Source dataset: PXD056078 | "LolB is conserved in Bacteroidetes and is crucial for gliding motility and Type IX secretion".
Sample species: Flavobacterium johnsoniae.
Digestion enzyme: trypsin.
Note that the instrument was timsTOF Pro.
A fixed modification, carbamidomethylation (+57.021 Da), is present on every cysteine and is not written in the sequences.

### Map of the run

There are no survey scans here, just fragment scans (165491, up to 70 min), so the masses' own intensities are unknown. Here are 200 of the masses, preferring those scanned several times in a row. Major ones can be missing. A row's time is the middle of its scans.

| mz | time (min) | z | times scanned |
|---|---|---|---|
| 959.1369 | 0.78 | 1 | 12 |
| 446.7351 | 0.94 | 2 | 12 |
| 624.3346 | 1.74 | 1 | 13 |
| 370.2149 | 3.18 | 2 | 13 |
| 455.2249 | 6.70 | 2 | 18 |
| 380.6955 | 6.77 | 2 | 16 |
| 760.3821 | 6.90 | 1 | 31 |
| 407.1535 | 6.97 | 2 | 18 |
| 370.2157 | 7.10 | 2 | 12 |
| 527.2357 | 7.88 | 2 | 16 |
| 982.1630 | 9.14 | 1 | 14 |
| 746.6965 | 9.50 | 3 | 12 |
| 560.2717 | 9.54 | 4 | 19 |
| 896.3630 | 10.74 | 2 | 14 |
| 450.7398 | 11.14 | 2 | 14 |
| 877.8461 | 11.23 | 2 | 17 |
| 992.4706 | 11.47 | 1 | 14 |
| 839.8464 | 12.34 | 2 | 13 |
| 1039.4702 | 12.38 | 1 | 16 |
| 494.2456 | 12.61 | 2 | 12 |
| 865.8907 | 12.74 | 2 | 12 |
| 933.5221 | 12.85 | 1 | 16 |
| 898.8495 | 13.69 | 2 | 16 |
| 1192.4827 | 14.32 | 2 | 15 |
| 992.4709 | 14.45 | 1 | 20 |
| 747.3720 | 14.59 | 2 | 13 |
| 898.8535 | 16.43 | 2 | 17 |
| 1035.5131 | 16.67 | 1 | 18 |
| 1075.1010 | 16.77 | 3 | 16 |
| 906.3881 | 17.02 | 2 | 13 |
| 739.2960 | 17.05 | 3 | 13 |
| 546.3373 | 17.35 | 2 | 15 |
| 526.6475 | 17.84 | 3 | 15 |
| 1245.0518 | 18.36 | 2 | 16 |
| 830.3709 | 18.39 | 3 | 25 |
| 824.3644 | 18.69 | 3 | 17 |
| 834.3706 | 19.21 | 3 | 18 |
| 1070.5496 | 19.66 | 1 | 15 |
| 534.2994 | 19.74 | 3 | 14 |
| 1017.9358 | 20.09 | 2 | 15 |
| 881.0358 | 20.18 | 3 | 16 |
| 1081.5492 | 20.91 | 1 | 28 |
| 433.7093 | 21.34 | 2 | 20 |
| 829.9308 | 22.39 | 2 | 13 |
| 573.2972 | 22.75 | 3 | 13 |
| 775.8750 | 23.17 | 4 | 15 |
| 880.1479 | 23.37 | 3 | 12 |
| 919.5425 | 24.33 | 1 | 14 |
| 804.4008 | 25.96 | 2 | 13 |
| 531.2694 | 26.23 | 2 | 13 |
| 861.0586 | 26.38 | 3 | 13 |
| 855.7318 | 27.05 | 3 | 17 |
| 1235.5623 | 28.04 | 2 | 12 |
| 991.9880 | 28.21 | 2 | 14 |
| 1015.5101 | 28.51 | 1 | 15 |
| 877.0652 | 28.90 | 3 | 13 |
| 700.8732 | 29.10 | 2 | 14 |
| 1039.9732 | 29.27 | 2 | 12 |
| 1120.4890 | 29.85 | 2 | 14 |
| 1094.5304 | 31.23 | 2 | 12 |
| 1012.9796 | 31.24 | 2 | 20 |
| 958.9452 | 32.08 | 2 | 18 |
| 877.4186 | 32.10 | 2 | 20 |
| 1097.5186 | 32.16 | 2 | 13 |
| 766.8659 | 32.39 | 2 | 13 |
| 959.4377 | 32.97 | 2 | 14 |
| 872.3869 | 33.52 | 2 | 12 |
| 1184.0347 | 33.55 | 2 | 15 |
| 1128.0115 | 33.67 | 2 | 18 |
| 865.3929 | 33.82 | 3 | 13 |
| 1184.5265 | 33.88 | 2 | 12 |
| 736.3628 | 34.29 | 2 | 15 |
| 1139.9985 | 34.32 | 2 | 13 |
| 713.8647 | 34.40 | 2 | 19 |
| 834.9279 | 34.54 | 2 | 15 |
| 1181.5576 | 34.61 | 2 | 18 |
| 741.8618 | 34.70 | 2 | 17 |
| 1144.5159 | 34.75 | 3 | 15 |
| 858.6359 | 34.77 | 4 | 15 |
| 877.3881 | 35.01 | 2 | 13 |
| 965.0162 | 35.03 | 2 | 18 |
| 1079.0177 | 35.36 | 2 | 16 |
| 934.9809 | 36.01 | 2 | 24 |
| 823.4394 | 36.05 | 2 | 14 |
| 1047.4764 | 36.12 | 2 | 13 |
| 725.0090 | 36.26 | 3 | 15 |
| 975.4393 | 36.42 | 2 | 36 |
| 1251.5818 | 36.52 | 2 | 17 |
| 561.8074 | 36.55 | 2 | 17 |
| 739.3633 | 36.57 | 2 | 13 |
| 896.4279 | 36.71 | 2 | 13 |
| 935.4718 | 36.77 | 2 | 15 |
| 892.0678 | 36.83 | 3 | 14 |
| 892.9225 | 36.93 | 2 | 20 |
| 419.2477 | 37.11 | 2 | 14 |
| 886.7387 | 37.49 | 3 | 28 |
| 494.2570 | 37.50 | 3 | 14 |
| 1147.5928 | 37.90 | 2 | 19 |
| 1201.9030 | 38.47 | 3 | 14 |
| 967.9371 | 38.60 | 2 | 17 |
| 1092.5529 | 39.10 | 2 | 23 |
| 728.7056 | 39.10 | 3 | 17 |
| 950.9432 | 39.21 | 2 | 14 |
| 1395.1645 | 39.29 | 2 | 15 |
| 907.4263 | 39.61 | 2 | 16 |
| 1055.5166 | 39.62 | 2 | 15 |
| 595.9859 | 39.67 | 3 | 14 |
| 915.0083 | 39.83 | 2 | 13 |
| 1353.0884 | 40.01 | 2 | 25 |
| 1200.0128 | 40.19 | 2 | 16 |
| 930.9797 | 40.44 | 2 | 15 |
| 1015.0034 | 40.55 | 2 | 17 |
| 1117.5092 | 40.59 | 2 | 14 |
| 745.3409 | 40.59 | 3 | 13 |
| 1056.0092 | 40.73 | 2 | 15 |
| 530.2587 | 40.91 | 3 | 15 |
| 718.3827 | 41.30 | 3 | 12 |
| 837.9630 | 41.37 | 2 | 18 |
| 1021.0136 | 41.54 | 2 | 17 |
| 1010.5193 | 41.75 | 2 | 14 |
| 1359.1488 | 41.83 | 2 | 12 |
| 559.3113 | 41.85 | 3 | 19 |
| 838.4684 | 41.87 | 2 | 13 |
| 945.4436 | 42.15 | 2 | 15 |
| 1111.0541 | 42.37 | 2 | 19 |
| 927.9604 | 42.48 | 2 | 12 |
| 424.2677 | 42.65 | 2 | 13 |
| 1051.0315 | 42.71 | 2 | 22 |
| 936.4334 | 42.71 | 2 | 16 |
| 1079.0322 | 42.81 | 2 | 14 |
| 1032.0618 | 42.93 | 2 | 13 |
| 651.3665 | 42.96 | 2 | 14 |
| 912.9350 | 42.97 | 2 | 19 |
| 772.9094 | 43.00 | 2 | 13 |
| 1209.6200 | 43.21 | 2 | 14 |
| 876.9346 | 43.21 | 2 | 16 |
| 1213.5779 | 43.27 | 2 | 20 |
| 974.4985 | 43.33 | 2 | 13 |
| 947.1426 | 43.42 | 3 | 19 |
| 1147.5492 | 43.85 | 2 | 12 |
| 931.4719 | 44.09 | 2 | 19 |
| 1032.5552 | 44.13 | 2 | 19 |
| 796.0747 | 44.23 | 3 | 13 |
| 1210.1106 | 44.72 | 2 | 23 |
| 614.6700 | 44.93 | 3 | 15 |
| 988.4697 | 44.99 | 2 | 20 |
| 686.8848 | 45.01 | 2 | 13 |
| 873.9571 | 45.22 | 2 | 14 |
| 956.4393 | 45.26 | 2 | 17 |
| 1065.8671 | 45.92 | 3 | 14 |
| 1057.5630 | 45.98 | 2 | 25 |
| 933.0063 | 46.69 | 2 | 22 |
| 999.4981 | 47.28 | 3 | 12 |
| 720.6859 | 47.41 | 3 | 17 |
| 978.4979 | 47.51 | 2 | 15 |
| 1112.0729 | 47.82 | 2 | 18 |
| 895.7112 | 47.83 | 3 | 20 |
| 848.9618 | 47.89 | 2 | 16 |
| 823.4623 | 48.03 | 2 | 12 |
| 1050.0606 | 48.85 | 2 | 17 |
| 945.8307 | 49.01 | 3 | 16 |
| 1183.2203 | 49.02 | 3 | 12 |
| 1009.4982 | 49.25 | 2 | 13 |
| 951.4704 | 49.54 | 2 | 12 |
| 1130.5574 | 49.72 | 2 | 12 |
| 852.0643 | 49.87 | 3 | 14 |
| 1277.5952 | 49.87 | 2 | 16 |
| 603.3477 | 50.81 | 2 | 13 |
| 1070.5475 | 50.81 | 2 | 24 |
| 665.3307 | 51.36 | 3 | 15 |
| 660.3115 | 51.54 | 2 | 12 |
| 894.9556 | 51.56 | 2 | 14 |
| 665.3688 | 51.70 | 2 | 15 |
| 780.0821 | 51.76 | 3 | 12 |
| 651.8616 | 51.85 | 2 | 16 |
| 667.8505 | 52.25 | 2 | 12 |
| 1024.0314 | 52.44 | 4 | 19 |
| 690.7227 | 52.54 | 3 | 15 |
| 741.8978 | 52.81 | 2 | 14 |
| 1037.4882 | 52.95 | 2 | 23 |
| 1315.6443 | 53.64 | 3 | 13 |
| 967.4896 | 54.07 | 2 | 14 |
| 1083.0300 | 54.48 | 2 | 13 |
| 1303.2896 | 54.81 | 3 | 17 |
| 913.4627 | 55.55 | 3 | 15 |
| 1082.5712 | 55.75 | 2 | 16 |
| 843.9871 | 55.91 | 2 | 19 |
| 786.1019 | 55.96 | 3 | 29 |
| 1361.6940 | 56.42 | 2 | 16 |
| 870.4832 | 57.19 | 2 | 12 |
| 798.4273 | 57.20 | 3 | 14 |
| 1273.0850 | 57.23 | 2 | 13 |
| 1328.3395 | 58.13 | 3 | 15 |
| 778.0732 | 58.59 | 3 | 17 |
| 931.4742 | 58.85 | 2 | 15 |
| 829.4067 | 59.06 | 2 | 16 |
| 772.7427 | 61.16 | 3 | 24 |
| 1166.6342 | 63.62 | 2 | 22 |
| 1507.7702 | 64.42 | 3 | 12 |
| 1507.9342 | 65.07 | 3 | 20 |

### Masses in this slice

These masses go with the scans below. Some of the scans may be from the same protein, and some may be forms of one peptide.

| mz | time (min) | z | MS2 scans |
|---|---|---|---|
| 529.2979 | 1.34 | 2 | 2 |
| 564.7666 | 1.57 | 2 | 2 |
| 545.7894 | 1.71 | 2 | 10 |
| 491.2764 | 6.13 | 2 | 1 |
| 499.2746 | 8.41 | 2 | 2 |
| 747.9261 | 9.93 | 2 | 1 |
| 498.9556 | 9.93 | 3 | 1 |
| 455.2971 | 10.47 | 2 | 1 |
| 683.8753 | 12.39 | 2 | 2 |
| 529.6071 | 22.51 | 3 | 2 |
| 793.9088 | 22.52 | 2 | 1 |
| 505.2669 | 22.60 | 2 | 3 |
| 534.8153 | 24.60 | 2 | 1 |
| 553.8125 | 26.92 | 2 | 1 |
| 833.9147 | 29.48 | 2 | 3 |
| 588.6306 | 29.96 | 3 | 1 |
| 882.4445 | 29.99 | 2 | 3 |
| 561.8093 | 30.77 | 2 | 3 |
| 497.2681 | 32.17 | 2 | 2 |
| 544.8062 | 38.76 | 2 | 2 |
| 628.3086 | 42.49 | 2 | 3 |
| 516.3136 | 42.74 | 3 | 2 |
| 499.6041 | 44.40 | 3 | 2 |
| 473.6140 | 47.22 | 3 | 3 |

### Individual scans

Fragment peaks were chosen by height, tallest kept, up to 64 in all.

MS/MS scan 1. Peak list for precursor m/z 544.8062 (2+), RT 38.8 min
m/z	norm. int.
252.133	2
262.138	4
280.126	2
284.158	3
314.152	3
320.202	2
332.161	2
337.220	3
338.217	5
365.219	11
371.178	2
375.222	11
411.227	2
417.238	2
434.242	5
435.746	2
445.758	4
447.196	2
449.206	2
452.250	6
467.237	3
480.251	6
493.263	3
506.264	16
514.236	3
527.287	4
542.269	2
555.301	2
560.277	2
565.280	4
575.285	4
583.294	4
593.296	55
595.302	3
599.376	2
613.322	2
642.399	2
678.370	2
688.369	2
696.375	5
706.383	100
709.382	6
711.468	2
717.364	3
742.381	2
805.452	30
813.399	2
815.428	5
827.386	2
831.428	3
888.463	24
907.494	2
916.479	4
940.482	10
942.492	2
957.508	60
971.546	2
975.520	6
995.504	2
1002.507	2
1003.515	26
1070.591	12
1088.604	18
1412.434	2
Ranked matches:
* LST[-18.0106]VISMIDK: 50%
* LS[-18.0106]TVISMIDK: 40%
Too few site-determining ions to place the modification firmly.
Annotation, assuming the first:
m/z 262.138: y2 +DK
m/z 375.222: y3 +I
m/z 506.264: y4 +M
m/z 593.296: y5 +S
m/z 706.383: y6 +I
m/z 805.452: y7 +V
m/z 975.520: y9 +ST[-18.0106]
m/z 284.158: b3 +LST[-18.0106]
m/z 942.492: b9
m/z 575.285: y5-H2O
m/z 688.369: y6-H2O
m/z 435.746: y8-H2O 2+
m/z 957.508: y9-H2O
m/z 365.219: b4-H2O
m/z 696.375: b7-H2O
m/z 1088.604: parent
m/z 314.152: internal ISM-H2O
m/z 332.161: internal ISM

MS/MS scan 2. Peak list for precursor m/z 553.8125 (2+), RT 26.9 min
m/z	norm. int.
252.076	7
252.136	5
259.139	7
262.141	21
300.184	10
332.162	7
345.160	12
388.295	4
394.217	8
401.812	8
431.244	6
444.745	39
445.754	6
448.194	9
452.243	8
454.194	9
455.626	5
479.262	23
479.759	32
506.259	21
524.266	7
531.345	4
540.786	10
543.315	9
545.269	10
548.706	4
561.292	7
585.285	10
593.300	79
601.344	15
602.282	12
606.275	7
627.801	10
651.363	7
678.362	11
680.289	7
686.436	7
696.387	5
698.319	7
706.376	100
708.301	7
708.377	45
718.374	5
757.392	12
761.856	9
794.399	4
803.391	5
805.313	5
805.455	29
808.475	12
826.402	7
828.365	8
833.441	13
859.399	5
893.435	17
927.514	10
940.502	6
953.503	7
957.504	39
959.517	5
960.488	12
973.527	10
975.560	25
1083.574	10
Ranked matches:
* LSTVISMIDK: 99%
Annotation:
m/z 262.141: y2 +DK
m/z 506.259: y4 +MI
m/z 593.300: y5 +S
m/z 706.376: y6 +I
m/z 805.455: y7 +V
m/z 601.344: b6
m/z 960.488: b9 +MID
m/z 394.217: y7-H2O 2+
m/z 444.745: y8-H2O 2+
m/z 332.162: internal ISM

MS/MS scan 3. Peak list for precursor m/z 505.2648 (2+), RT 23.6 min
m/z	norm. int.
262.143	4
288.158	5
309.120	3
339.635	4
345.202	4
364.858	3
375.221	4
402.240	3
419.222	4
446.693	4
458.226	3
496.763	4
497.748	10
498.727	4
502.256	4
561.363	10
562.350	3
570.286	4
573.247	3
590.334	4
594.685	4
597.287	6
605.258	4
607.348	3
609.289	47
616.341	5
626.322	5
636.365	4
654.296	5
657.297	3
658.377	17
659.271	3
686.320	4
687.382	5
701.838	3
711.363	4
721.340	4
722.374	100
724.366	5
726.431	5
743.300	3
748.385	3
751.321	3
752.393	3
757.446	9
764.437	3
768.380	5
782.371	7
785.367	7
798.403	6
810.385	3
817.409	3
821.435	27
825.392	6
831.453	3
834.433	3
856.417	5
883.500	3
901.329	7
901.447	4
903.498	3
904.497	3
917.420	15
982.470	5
Ranked matches:
* STVISM[+15.9949]IDK: 95%
Annotation:
m/z 262.143: y2 +DK
m/z 375.221: y3 +I
m/z 609.289: y5 +SM[+15.9949]
m/z 722.374: y6 +I
m/z 821.435: y7 +V
m/z 288.158: b3 +STV
m/z 748.385: b7
m/z 658.377: y6-CH4SO
m/z 757.446: y7-CH4SO
m/z 904.497: y8-H2O

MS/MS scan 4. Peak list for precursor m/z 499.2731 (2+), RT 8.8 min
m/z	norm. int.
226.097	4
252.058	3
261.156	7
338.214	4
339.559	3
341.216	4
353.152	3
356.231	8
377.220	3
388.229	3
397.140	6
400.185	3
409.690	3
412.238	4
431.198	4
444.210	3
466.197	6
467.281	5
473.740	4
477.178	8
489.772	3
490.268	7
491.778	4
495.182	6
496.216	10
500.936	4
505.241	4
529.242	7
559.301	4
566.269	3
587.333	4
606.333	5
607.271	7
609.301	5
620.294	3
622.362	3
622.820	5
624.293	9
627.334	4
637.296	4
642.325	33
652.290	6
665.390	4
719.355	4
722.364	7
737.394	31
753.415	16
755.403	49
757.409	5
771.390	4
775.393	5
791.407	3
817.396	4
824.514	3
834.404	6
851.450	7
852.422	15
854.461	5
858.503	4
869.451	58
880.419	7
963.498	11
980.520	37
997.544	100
Ranked matches:
* KNIIH[+15.9949]DNK: 90%
Annotation:
m/z 261.156: y2 +NK
m/z 529.242: y4 +H[+15.9949]D
m/z 642.325: y5 +I
m/z 755.403: y6 +I
m/z 869.451: y7 +N
m/z 356.231: b3 +KNI
m/z 622.362: b5 +IH[+15.9949]
m/z 737.394: b6 +D
m/z 851.450: b7 +N
m/z 852.422: y7-NH3
m/z 338.214: b3-H2O
m/z 834.404: b7-NH3
m/z 490.268: parent-H2O 2+
m/z 997.544: parent
m/z 496.216: internal IH[+15.9949]DN

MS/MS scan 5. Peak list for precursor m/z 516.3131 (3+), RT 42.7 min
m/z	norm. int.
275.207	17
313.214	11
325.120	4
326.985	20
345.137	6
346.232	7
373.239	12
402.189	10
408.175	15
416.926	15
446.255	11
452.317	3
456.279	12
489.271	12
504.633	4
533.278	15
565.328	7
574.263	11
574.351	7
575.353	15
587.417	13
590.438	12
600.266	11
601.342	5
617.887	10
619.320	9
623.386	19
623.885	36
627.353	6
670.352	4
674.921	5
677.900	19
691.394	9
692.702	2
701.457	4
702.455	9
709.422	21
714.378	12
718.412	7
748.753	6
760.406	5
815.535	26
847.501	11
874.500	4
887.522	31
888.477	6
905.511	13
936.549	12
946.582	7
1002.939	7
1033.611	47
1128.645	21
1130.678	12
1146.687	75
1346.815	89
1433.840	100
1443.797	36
Relative to scan 2, the neutral mass is about 440.31 Da heavier. Shifted by that mass: that scan's y2 to 702.455 (y6 here), y4 to 946.582 (y8 here), y5 to 1033.611 (y9 here), y6 to 1146.687 (y10 here).
Ranked matches:
* LSTVISMIDKLAKK: 99%
Annotation:
m/z 275.207: y2 +KK
m/z 587.417: y5 +KLA
m/z 702.455: y6 +D
m/z 815.535: y7 +I
m/z 946.582: y8 +M
m/z 1033.611: y9 +S
m/z 1146.687: y10 +I
m/z 623.386: y11 2+ +V
m/z 1346.815: y12 +T
m/z 1433.840: y13 +S
m/z 601.342: b11 2+
m/z 565.328: y10-NH3 2+
m/z 714.378: b7-H2O

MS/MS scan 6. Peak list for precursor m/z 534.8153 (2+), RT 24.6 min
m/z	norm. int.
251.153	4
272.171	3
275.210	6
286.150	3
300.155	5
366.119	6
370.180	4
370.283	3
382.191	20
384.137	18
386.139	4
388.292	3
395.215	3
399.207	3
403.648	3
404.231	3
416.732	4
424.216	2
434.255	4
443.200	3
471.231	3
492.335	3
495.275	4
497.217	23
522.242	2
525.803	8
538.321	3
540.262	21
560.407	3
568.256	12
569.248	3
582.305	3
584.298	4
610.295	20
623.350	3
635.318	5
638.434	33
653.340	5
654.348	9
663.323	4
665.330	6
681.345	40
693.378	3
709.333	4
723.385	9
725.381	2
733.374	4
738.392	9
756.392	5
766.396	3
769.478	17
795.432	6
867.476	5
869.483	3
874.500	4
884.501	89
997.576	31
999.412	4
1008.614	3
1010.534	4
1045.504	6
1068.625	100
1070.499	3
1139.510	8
Ranked matches:
* AIDMHLLKK: 99%
Annotation:
m/z 275.210: y2 +KK
m/z 388.292: y3 +L
m/z 638.434: y5 +HL
m/z 769.478: y6 +M
m/z 884.501: y7 +D
m/z 997.576: y8 +I
m/z 300.155: b3 +AID
m/z 568.256: b5 +MH
m/z 681.345: b6 +L
m/z 370.283: y3-H2O
m/z 867.476: y7-NH3
m/z 663.323: b6-H2O
m/z 540.262: a5
m/z 653.340: a6
m/z 1068.625: parent
m/z 382.191: internal MHL
m/z 384.137: internal DMH
m/z 495.275: internal MHLL
m/z 497.217: internal IDMH

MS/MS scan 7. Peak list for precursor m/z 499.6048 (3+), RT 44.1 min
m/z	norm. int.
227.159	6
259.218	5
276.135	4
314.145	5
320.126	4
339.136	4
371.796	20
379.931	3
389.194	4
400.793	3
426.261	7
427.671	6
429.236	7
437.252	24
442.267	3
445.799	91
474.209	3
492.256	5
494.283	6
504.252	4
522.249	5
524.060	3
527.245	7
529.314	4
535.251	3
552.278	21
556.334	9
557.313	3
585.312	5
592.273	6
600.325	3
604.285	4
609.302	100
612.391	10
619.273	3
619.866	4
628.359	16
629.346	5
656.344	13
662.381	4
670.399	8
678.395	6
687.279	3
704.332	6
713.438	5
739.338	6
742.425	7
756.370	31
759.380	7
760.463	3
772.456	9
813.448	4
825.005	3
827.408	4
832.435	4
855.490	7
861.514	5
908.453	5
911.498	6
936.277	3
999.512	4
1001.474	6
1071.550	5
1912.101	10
Ranked matches:
* IKWIEAFGDYVR: 90%
Annotation:
m/z 437.252: y3 +YVR
m/z 552.278: y4 +D
m/z 609.302: y5 +G
m/z 756.370: y6 +F
m/z 827.408: y7 +A
m/z 670.399: b5
m/z 535.251: y4-NH3
m/z 592.273: y5-NH3
m/z 739.338: y6-NH3
m/z 276.135: internal AFG
m/z 320.126: internal FGD
m/z 557.313: internal KWIE

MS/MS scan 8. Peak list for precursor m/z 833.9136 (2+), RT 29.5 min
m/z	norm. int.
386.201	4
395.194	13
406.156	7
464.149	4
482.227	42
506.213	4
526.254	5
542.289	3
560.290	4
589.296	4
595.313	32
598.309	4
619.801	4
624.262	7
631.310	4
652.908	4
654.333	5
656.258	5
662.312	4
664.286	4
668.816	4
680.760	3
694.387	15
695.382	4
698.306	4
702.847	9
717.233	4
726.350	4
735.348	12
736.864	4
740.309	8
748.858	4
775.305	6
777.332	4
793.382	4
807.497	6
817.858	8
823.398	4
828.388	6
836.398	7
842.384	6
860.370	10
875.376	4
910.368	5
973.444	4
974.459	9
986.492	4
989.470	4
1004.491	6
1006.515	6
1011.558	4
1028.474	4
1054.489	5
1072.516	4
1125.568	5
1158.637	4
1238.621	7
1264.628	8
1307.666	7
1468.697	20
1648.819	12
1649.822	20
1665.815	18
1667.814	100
Ranked matches:
* VVTEDDSNLVLSTM[+15.9949]K: 99%
Annotation:
m/z 395.194: y3 +TM[+15.9949]K
m/z 482.227: y4 +S
m/z 595.313: y5 +L
m/z 694.387: y6 +V
m/z 619.801: y11 2+
m/z 1468.697: y13 +TE
m/z 860.370: b8
m/z 973.444: b9 +L
m/z 1072.516: b10 +V
m/z 526.254: b5-H2O
m/z 1054.489: b10-H2O

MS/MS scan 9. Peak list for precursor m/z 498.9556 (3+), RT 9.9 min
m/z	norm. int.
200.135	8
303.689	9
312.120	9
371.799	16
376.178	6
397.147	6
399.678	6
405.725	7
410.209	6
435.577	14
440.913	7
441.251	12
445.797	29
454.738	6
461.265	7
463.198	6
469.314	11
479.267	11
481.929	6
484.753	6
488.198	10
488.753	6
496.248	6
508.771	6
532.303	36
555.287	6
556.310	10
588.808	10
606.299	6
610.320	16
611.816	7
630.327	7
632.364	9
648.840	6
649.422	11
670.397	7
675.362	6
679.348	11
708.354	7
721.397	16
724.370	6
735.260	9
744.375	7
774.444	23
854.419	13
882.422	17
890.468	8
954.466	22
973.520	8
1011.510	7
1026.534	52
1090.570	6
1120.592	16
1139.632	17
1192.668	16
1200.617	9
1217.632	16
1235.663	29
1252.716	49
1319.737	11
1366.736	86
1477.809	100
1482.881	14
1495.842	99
Compared with scan 4, this peptide measures about 497.31 Da heavier. Moved by the same mass: scan 4's y4 to 1026.534 (y9 here), y5 to 1139.632 (y10 here), y6 to 1252.716 (y11 here), y7 to 1366.736 (y12 here).
Ranked matches:
* KNIIHDNKASNLK: 99%
Annotation:
m/z 461.265: y4
m/z 532.303: y5 +A
m/z 774.444: y7 +NK
m/z 1026.534: y9 +HD
m/z 1139.632: y10 +I
m/z 1252.716: y11 +I
m/z 1366.736: y12 +N
m/z 469.314: b4
m/z 303.689: b5 2+ +H
m/z 721.397: b6 +D
m/z 1235.663: b11
m/z 675.362: y12-NH3 2+
m/z 1217.632: b11-H2O

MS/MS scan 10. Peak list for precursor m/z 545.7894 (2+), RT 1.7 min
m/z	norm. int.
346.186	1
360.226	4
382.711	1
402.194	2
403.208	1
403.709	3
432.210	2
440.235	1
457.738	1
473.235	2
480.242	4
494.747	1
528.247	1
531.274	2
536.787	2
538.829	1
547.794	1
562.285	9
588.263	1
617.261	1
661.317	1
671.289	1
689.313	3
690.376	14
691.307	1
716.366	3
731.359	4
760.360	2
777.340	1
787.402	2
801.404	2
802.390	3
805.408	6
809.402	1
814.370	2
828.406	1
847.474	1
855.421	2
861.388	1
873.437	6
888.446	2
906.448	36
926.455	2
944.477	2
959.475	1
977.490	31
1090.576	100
Ranked matches:
* LATDKSDAAAK: 99%
Annotation:
m/z 360.226: y4
m/z 562.285: y6 +SD
m/z 690.376: y7 +K
m/z 805.408: y8 +D
m/z 403.208: y8 2+
m/z 906.448: y9 +T
m/z 977.490: y10 +A
m/z 731.359: b7
m/z 802.390: b8 +A
m/z 873.437: b9 +A
m/z 944.477: b10 +A
m/z 787.402: y8-H2O
m/z 888.446: y9-H2O
m/z 959.475: y10-H2O
m/z 480.242: y10-H2O 2+
m/z 855.421: b9-H2O
m/z 926.455: b10-H2O
m/z 536.787: parent-H2O 2+
m/z 1090.576: parent
m/z 432.210: internal TDKS

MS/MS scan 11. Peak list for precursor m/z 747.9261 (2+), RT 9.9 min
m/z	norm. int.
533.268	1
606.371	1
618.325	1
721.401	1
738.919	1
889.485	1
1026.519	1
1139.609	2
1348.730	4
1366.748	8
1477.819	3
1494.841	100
The same neutral mass as scan 9, at another charge and at about the same time. The peaks in common include that scan's b6, y9, y10 and y12.
Ranked matches:
* KNIIHDNKASNLK: 99%
Annotation:
m/z 889.485: y8
m/z 1026.519: y9 +H
m/z 1139.609: y10 +I
m/z 1366.748: y12 +NI
m/z 606.371: b5
m/z 721.401: b6 +D
m/z 618.325: b11 2+
m/z 1348.730: b12 +L
m/z 738.919: parent-H2O 2+
m/z 1494.841: parent

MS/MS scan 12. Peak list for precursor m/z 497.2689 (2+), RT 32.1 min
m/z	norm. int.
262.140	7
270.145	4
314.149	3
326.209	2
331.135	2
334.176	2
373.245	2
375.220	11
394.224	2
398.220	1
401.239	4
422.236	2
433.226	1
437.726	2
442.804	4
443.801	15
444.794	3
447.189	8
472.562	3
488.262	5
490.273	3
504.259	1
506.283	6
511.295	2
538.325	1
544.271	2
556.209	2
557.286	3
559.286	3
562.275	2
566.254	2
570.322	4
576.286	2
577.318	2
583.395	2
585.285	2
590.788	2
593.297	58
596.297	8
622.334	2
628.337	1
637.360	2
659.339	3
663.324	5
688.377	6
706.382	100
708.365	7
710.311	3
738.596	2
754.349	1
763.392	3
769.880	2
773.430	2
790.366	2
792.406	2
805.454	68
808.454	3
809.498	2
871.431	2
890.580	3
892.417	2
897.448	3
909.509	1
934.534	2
Against scan 3, this peptide measures about 15.99 Da lighter. Recurring here: that scan's y2 and y3. Shifted by that mass: that scan's y5 to 593.297, y6 to 706.382, y7 to 805.454.
Ranked matches:
* STVISMIDK: 99%
Annotation:
m/z 262.140: y2 +DK
m/z 375.220: y3 +I
m/z 593.297: y5 +SM
m/z 706.382: y6 +I
m/z 805.454: y7 +V
m/z 401.239: b4
m/z 688.377: y6-H2O
m/z 394.224: y7-H2O 2+
m/z 270.145: b3-H2O
m/z 373.245: a4
m/z 447.189: internal SMID

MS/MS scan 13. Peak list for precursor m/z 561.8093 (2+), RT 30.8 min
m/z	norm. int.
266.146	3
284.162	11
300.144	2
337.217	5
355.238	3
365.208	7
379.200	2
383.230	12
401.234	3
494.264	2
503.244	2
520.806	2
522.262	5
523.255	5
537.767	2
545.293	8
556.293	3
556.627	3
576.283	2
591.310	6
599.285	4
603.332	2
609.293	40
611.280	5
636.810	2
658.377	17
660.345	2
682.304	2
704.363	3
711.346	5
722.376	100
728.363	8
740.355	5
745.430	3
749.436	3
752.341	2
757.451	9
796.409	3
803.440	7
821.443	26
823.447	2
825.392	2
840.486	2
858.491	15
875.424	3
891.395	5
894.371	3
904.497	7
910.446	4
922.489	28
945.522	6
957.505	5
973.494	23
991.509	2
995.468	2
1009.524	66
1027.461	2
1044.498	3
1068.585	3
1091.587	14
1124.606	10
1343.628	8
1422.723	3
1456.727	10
Relative to scan 2, the neutral mass is about 15.99 Da heavier. Shifted by that mass: that scan's y4 to 522.262, y5 to 609.293, y6 to 722.376, y7 to 821.443.
Ranked matches:
* LSTVISM[+15.9949]IDK: 99%
Annotation:
m/z 522.262: y4
m/z 609.293: y5 +S
m/z 722.376: y6 +I
m/z 821.443: y7 +V
m/z 922.489: y8 +T
m/z 1009.524: y9 +S
m/z 401.234: b4
m/z 545.293: y5-CH4SO
m/z 658.377: y6-CH4SO
m/z 704.363: y6-H2O
m/z 757.451: y7-CH4SO
m/z 803.440: y7-H2O
m/z 858.491: y8-CH4SO
m/z 945.522: y9-CH4SO
m/z 991.509: y9-H2O
m/z 284.162: b3-H2O
m/z 383.230: b4-H2O
Probably mixed in: KVLADLAMNHPEAFK [z=3] - y4 494.264, y5 591.310, y9 1044.498, y13 1456.727

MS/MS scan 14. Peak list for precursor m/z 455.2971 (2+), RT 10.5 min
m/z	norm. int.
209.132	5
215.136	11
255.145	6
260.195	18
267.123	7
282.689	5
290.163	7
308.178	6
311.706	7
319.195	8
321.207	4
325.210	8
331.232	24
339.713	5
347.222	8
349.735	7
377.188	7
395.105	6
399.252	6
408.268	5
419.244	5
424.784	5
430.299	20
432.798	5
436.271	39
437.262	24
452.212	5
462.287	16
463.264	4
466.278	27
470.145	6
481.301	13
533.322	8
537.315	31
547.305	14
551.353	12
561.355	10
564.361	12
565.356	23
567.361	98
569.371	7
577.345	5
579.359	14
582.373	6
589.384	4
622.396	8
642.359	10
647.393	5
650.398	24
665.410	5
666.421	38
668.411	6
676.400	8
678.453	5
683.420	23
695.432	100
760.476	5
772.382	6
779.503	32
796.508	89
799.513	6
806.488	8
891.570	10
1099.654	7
Ranked matches:
* LTKHVAKL: 99%
Annotation:
m/z 260.195: y2 +KL
m/z 331.232: y3 +A
m/z 430.299: y4 +V
m/z 567.361: y5 +H
m/z 796.508: y7 +TK
m/z 215.136: b2 +LT
m/z 579.359: b5 +KHV
m/z 650.398: b6 +A
m/z 339.713: y6-NH3 2+
m/z 462.287: b4-H2O
m/z 463.264: b4-NH3
m/z 561.355: b5-H2O
m/z 760.476: b7-H2O
m/z 622.396: a6
m/z 466.278: internal TKHV

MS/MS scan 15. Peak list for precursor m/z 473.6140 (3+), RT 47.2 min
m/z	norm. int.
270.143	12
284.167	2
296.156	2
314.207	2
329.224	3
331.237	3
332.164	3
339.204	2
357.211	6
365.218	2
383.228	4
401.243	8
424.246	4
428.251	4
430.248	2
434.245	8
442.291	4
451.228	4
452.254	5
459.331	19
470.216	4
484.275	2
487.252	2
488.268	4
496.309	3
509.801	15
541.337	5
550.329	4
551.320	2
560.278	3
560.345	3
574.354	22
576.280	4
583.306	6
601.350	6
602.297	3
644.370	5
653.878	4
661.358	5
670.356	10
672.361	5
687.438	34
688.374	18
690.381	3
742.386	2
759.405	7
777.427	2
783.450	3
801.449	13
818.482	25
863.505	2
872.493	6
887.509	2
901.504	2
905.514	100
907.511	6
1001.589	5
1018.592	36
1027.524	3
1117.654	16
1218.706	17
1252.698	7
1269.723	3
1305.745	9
Against scan 5, this peptide measures about 128.10 Da lighter. Moved by the same mass: scan 5's y5 to 459.331 (y4 here), y6 to 574.354 (y5 here), y7 to 687.438 (y6 here), y8 to 818.482 (y7 here), y9 to 905.514 (y8 here).
Ranked matches:
* LSTVISMIDKLAK: 99%
Annotation:
m/z 331.237: y3 +LAK
m/z 459.331: y4 +K
m/z 574.354: y5 +D
m/z 687.438: y6 +I
m/z 818.482: y7 +M
m/z 905.514: y8 +S
m/z 1018.592: y9 +I
m/z 509.801: y9 2+
m/z 1117.654: y10 +V
m/z 1218.706: y11 +T
m/z 1305.745: y12 +S
m/z 401.243: b4
m/z 601.350: b6 +IS
m/z 314.207: y3-NH3
m/z 801.449: y7-NH3
m/z 887.509: y8-H2O
m/z 1001.589: y9-NH3
m/z 550.329: y10-H2O 2+
m/z 644.370: y12-H2O 2+
m/z 383.228: b4-H2O
m/z 496.309: b5-H2O
m/z 332.164: internal ISM
m/z 357.211: internal IDK
m/z 428.251: internal DKLA

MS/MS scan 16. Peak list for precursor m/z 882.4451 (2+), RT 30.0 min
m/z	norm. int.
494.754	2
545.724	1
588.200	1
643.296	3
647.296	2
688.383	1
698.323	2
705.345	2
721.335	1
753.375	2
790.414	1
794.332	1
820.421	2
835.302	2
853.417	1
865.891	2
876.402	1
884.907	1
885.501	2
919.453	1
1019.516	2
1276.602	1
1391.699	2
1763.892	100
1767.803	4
Ranked matches:
* MKLNCVVVDDSSIQR: 60%
Annotation:
m/z 705.345: y6
m/z 919.453: y8 +VD
m/z 647.296: b5

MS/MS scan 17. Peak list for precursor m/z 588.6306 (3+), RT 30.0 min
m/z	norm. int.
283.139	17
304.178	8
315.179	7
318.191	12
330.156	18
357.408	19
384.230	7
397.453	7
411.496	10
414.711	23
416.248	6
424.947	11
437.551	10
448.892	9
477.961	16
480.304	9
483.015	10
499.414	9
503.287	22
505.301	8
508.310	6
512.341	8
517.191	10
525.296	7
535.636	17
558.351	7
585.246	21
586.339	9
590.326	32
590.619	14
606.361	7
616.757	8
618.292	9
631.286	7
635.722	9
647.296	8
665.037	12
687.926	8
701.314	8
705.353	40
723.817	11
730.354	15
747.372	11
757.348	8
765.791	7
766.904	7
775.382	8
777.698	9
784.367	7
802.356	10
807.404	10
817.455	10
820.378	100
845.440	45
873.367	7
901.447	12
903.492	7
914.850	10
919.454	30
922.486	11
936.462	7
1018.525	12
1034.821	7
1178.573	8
Ranked matches:
* MKLNCVVVDDSSIQR: 99%
Annotation:
m/z 503.287: y4
m/z 590.326: y5 +S
m/z 705.353: y6 +D
m/z 820.378: y7 +D
m/z 919.454: y8 +V
m/z 1018.525: y9 +V
m/z 647.296: b5
m/z 845.440: b7 +VV
m/z 802.356: y7-H2O
m/z 901.447: y8-H2O
m/z 414.711: b7-NH3 2+

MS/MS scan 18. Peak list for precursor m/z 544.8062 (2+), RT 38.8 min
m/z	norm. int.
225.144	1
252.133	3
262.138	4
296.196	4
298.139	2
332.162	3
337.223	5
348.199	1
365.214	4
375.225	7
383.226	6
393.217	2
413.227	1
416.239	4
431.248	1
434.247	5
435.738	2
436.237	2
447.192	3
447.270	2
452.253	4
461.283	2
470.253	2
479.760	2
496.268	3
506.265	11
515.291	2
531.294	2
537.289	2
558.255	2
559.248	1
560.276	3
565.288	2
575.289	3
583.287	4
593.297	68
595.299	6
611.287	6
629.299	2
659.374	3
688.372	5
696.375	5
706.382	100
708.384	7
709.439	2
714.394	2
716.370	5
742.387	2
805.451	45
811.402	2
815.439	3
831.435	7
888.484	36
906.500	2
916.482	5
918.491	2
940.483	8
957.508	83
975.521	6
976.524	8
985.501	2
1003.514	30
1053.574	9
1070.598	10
Relative to scan 2, the neutral mass is about 18.01 Da lighter. Shared peaks include scan 2's y2, y4, y5, y6 and y7.
Ranked matches:
* LST[-18.0106]VISMIDK: 80%
* LS[-18.0106]TVISMIDK: 5%
Too few site-determining ions to place the modification firmly.
Annotation, assuming the first:
m/z 262.138: y2 +DK
m/z 375.225: y3 +I
m/z 506.265: y4 +M
m/z 593.297: y5 +S
m/z 706.382: y6 +I
m/z 805.451: y7 +V
m/z 888.484: y8 +T[-18.0106]
m/z 975.521: y9 +S
m/z 383.226: b4
m/z 714.394: b7 +ISM
m/z 575.289: y5-H2O
m/z 688.372: y6-H2O
m/z 435.738: y8-H2O 2+
m/z 436.237: y8-NH3 2+
m/z 957.508: y9-H2O
m/z 696.375: b7-H2O
m/z 296.196: internal T[-18.0106]VI
m/z 332.162: internal ISM
m/z 447.192: internal SMID

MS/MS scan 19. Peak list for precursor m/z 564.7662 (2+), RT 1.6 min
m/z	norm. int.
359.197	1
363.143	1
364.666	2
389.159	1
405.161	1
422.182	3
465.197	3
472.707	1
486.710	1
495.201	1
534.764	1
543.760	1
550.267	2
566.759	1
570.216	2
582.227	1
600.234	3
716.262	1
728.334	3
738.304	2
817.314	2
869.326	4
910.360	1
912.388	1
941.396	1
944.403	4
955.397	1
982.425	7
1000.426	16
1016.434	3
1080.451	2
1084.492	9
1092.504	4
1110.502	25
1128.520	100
Ranked matches:
* LATDKSDAAAK plus a calcium ion in place of two protons (+37.947 Da), site not determined: 40%
Annotation:
m/z 600.234: y6
m/z 728.334: y7 +K
m/z 364.666: y7 2+
m/z 422.182: y8 2+ +D
m/z 944.403: y9 +T
m/z 472.707: y9 2+
m/z 982.425: b10
m/z 582.227: y6-H2O

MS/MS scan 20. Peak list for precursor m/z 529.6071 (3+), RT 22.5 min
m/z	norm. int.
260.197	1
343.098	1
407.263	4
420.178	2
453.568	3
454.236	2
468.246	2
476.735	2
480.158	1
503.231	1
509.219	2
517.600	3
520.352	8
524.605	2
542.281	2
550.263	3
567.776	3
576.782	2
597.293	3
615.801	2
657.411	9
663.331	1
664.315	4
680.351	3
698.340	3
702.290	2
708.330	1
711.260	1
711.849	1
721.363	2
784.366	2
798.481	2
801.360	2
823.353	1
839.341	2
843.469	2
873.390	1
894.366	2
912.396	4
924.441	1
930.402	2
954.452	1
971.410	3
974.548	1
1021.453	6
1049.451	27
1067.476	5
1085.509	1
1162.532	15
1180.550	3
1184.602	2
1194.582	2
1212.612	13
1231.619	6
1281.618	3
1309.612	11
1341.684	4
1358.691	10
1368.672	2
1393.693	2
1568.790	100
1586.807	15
Ranked matches:
* EVKEEEGEHIFIK: 99%
Annotation:
m/z 260.197: y2 +IK
m/z 407.263: y3 +F
m/z 520.352: y4 +I
m/z 657.411: y5 +H
m/z 843.469: y7 +GE
m/z 615.801: y10 2+ +EEE
m/z 1358.691: y11 +K
m/z 453.568: y11 3+
m/z 801.360: b7
m/z 930.402: b8 +E
m/z 1067.476: b9 +H
m/z 1180.550: b10 +I
m/z 664.315: b11 2+ +F
m/z 542.281: y9-H2O 2+
m/z 1341.684: y11-NH3
m/z 468.246: b4-H2O
m/z 597.293: b5-H2O
m/z 912.396: b8-H2O
m/z 1049.451: b9-H2O
m/z 1162.532: b10-H2O
m/z 1309.612: b11-H2O
m/z 711.849: b12-H2O 2+
m/z 1586.807: parent

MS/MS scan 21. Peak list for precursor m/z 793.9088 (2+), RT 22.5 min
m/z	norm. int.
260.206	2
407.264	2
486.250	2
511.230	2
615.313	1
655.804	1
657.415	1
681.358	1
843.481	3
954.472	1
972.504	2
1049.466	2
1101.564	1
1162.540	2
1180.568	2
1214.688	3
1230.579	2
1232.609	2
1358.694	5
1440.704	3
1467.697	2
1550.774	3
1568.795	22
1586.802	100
The same neutral mass as scan 20, at another charge and at about the same time. Recurring here: scan 20's b10, y3, y5, y7 and y11.
Ranked matches:
* EVKEEEGEHIFIK: 99%
Annotation:
m/z 407.264: y3 +FIK
m/z 657.415: y5 +HI
m/z 843.481: y7 +GE
m/z 972.504: y8 +E
m/z 1101.564: y9 +E
m/z 1230.579: y10 +E
m/z 1358.694: y11 +K
m/z 486.250: b4
m/z 1180.568: b10
m/z 1440.704: b12 +FI
m/z 1049.466: b9-H2O
m/z 1162.540: b10-H2O
m/z 655.804: b11-NH3 2+
m/z 1586.802: parent

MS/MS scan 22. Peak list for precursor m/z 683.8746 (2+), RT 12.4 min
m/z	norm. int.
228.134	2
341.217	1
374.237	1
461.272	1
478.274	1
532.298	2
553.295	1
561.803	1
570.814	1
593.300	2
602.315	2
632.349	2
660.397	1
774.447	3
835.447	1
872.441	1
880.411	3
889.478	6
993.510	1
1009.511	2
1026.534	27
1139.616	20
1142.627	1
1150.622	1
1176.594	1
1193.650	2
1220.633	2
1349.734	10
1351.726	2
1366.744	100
Relative to scan 11, the neutral mass is about 128.10 Da lighter. The peaks in common include scan 11's y8, y9 and y10. Shifted by that mass: scan 11's b5 to 478.274 (b4 here), b6 to 593.300 (b5 here), b12 to 1220.633 (b11 here).
Ranked matches:
* NIIHDNKASNLK: 99%
Annotation:
m/z 374.237: y3 +NLK
m/z 461.272: y4 +S
m/z 660.397: y6 +KA
m/z 774.447: y7 +N
m/z 889.478: y8 +D
m/z 1026.534: y9 +H
m/z 1139.616: y10 +I
m/z 228.134: b2 +NI
m/z 341.217: b3 +I
m/z 478.274: b4 +H
m/z 593.300: b5 +D
m/z 835.447: b7 +NK
m/z 993.510: b9 +AS
m/z 1220.633: b11 +NL
m/z 872.441: y8-NH3
m/z 1009.511: y9-NH3
m/z 561.803: y10-NH3 2+
m/z 602.315: b11-NH3 2+
m/z 1366.744: parent

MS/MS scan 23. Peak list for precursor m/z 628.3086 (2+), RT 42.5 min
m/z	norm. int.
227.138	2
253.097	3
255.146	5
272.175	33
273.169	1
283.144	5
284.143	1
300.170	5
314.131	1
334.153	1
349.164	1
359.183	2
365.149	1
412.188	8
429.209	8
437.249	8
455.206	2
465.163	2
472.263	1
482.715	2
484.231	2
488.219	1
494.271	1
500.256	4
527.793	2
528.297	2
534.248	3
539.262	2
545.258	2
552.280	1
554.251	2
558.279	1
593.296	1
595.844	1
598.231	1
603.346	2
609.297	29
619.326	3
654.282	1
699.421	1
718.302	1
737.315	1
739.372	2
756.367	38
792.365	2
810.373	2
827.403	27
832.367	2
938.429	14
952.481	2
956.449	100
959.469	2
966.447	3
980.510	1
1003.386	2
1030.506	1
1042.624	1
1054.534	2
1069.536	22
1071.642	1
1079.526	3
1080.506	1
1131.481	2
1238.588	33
Compared with scan 7, this peptide measures about 241.19 Da lighter. Shared peaks include scan 7's y3, y4, y5, y6 and y7. Moved by the same mass: that scan's b5 to 429.209 (b3 here).
Ranked matches:
* WIEAFGDYVR: 99%
Annotation:
m/z 437.249: y3 +YVR
m/z 552.280: y4 +D
m/z 609.297: y5 +G
m/z 756.367: y6 +F
m/z 827.403: y7 +A
m/z 956.449: y8 +E
m/z 1069.536: y9 +I
m/z 300.170: b2 +WI
m/z 429.209: b3 +E
m/z 500.256: b4 +A
m/z 810.373: y7-NH3
m/z 938.429: y8-H2O
m/z 272.175: a2

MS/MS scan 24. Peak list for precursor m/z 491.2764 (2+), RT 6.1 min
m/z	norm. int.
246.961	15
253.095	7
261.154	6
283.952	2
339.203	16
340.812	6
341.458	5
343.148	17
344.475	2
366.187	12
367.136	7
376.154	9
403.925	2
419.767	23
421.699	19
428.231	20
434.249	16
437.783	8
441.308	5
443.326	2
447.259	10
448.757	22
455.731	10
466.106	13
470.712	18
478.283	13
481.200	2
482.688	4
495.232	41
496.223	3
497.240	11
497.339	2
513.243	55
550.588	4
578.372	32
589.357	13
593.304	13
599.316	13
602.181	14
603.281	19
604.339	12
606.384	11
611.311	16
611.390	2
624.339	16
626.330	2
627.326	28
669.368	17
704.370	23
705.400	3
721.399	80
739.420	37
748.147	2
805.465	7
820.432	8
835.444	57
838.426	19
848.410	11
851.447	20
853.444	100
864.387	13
Compared with scan 4, this peptide measures about 15.99 Da lighter. Shared peaks include scan 4's y2. Shifted by that mass: scan 4's b6 to 721.399, b7 to 835.444, y4 to 513.243, y5 to 626.330, y6 to 739.420.
Ranked matches:
* KNIIHDNK: 99%
Annotation:
m/z 261.154: y2 +NK
m/z 513.243: y4 +HD
m/z 626.330: y5 +I
m/z 739.420: y6 +I
m/z 853.444: y7 +N
m/z 606.384: b5
m/z 721.399: b6 +D
m/z 835.444: b7 +N
m/z 495.232: y4-H2O
m/z 496.223: y4-NH3
m/z 339.203: b3-NH3
m/z 589.357: b5-NH3
m/z 704.370: b6-NH3
m/z 253.095: internal HD
m/z 367.136: internal HDN

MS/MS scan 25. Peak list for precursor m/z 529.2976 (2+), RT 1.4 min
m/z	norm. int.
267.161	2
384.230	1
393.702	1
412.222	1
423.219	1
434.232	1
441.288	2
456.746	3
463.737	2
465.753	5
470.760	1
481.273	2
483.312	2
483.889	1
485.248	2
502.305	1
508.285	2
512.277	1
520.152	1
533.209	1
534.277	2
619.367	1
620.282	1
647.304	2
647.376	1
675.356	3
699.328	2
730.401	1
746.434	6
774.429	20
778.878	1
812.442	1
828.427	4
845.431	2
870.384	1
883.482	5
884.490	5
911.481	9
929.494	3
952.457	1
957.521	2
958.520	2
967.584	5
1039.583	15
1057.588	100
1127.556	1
Ranked matches:
* VLNRYQHK: 98%
Annotation:
m/z 845.431: y6
m/z 423.219: y6 2+
m/z 958.520: y7 +L
m/z 483.312: b4
m/z 774.429: b6 +YQ
m/z 911.481: b7 +H
m/z 828.427: y6-NH3
m/z 746.434: a6
m/z 883.482: a7
m/z 1057.588: parent
m/z 884.490: a7 13C

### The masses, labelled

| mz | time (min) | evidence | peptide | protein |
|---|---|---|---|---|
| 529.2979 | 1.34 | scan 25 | VLNRYQHK | rpsT |
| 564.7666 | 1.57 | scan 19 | LATDKSDAAAK, carrying a calcium ion in place of two protons (+37.947 Da) at an undetermined site (only a guess) | rpsT, if the peptide is right |
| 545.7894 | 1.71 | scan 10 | LATDKSDAAAK | rpsT |
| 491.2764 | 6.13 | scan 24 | KNIIHDNK | rpsT |
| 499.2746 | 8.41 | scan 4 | KNIIH[+15.9949]DNK | rpsT |
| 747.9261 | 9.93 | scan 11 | KNIIHDNKASNLK | rpsT |
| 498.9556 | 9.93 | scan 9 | KNIIHDNKASNLK | rpsT |
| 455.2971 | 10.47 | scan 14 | LTKHVAKL | rpsT |
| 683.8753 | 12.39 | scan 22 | NIIHDNKASNLK | rpsT |
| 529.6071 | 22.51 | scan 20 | EVKEEEGEHIFIK | Two component transcriptional regulator, LytTR family (A5FE78) |
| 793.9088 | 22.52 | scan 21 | EVKEEEGEHIFIK | Two component transcriptional regulator, LytTR family (A5FE78) |
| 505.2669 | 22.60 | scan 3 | STVISM[+15.9949]IDK | rpsT |
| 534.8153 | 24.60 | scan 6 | AIDMHLLKK | Two component transcriptional regulator, LytTR family (A5FE78) |
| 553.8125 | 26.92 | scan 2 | LSTVISMIDK | rpsT |
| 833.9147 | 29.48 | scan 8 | VVTEDDSNLVLSTM[+15.9949]K | Two component transcriptional regulator, LytTR family (A5FE78) |
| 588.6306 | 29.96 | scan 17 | MKLNCVVVDDSSIQR | Two component transcriptional regulator, LytTR family (A5FE78) |
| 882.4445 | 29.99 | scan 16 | MKLNCVVVDDSSIQR (uncertain) | Two component transcriptional regulator, LytTR family (A5FE78), if the peptide is right |
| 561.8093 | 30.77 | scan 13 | LSTVISM[+15.9949]IDK | rpsT |
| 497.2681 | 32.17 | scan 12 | STVISMIDK | rpsT |
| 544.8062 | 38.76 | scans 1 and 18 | LST[-18.0106]VISMIDK (site uncertain) | rpsT |
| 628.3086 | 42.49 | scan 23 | WIEAFGDYVR | Two component transcriptional regulator, LytTR family (A5FE78) |
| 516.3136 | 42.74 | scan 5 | LSTVISMIDKLAKK | rpsT |
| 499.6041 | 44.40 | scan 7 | IKWIEAFGDYVR | Two component transcriptional regulator, LytTR family (A5FE78) |
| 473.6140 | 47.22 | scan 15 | LSTVISMIDKLAK | rpsT |

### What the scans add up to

- Scans 1, 2, 3, 4, 5, 9, 10, 11, 12, 13, 14, 15, 18, 22, 24 and 25: 10 peptides of Small ribosomal subunit protein bS20 (rpsT, A5FA35). These scans cover residues 19-26, 37-73 and 76-83 of its 83 residues. Scan 19 may belong here too.
- Scans 6, 7, 8, 17, 20, 21 and 23: 6 peptides of Two component transcriptional regulator, LytTR family (Fjoh_3483, A5FE78). These scans cover residues 1-15, 114-135 and 148-174 of its 231 residues. Scan 16 may belong here too.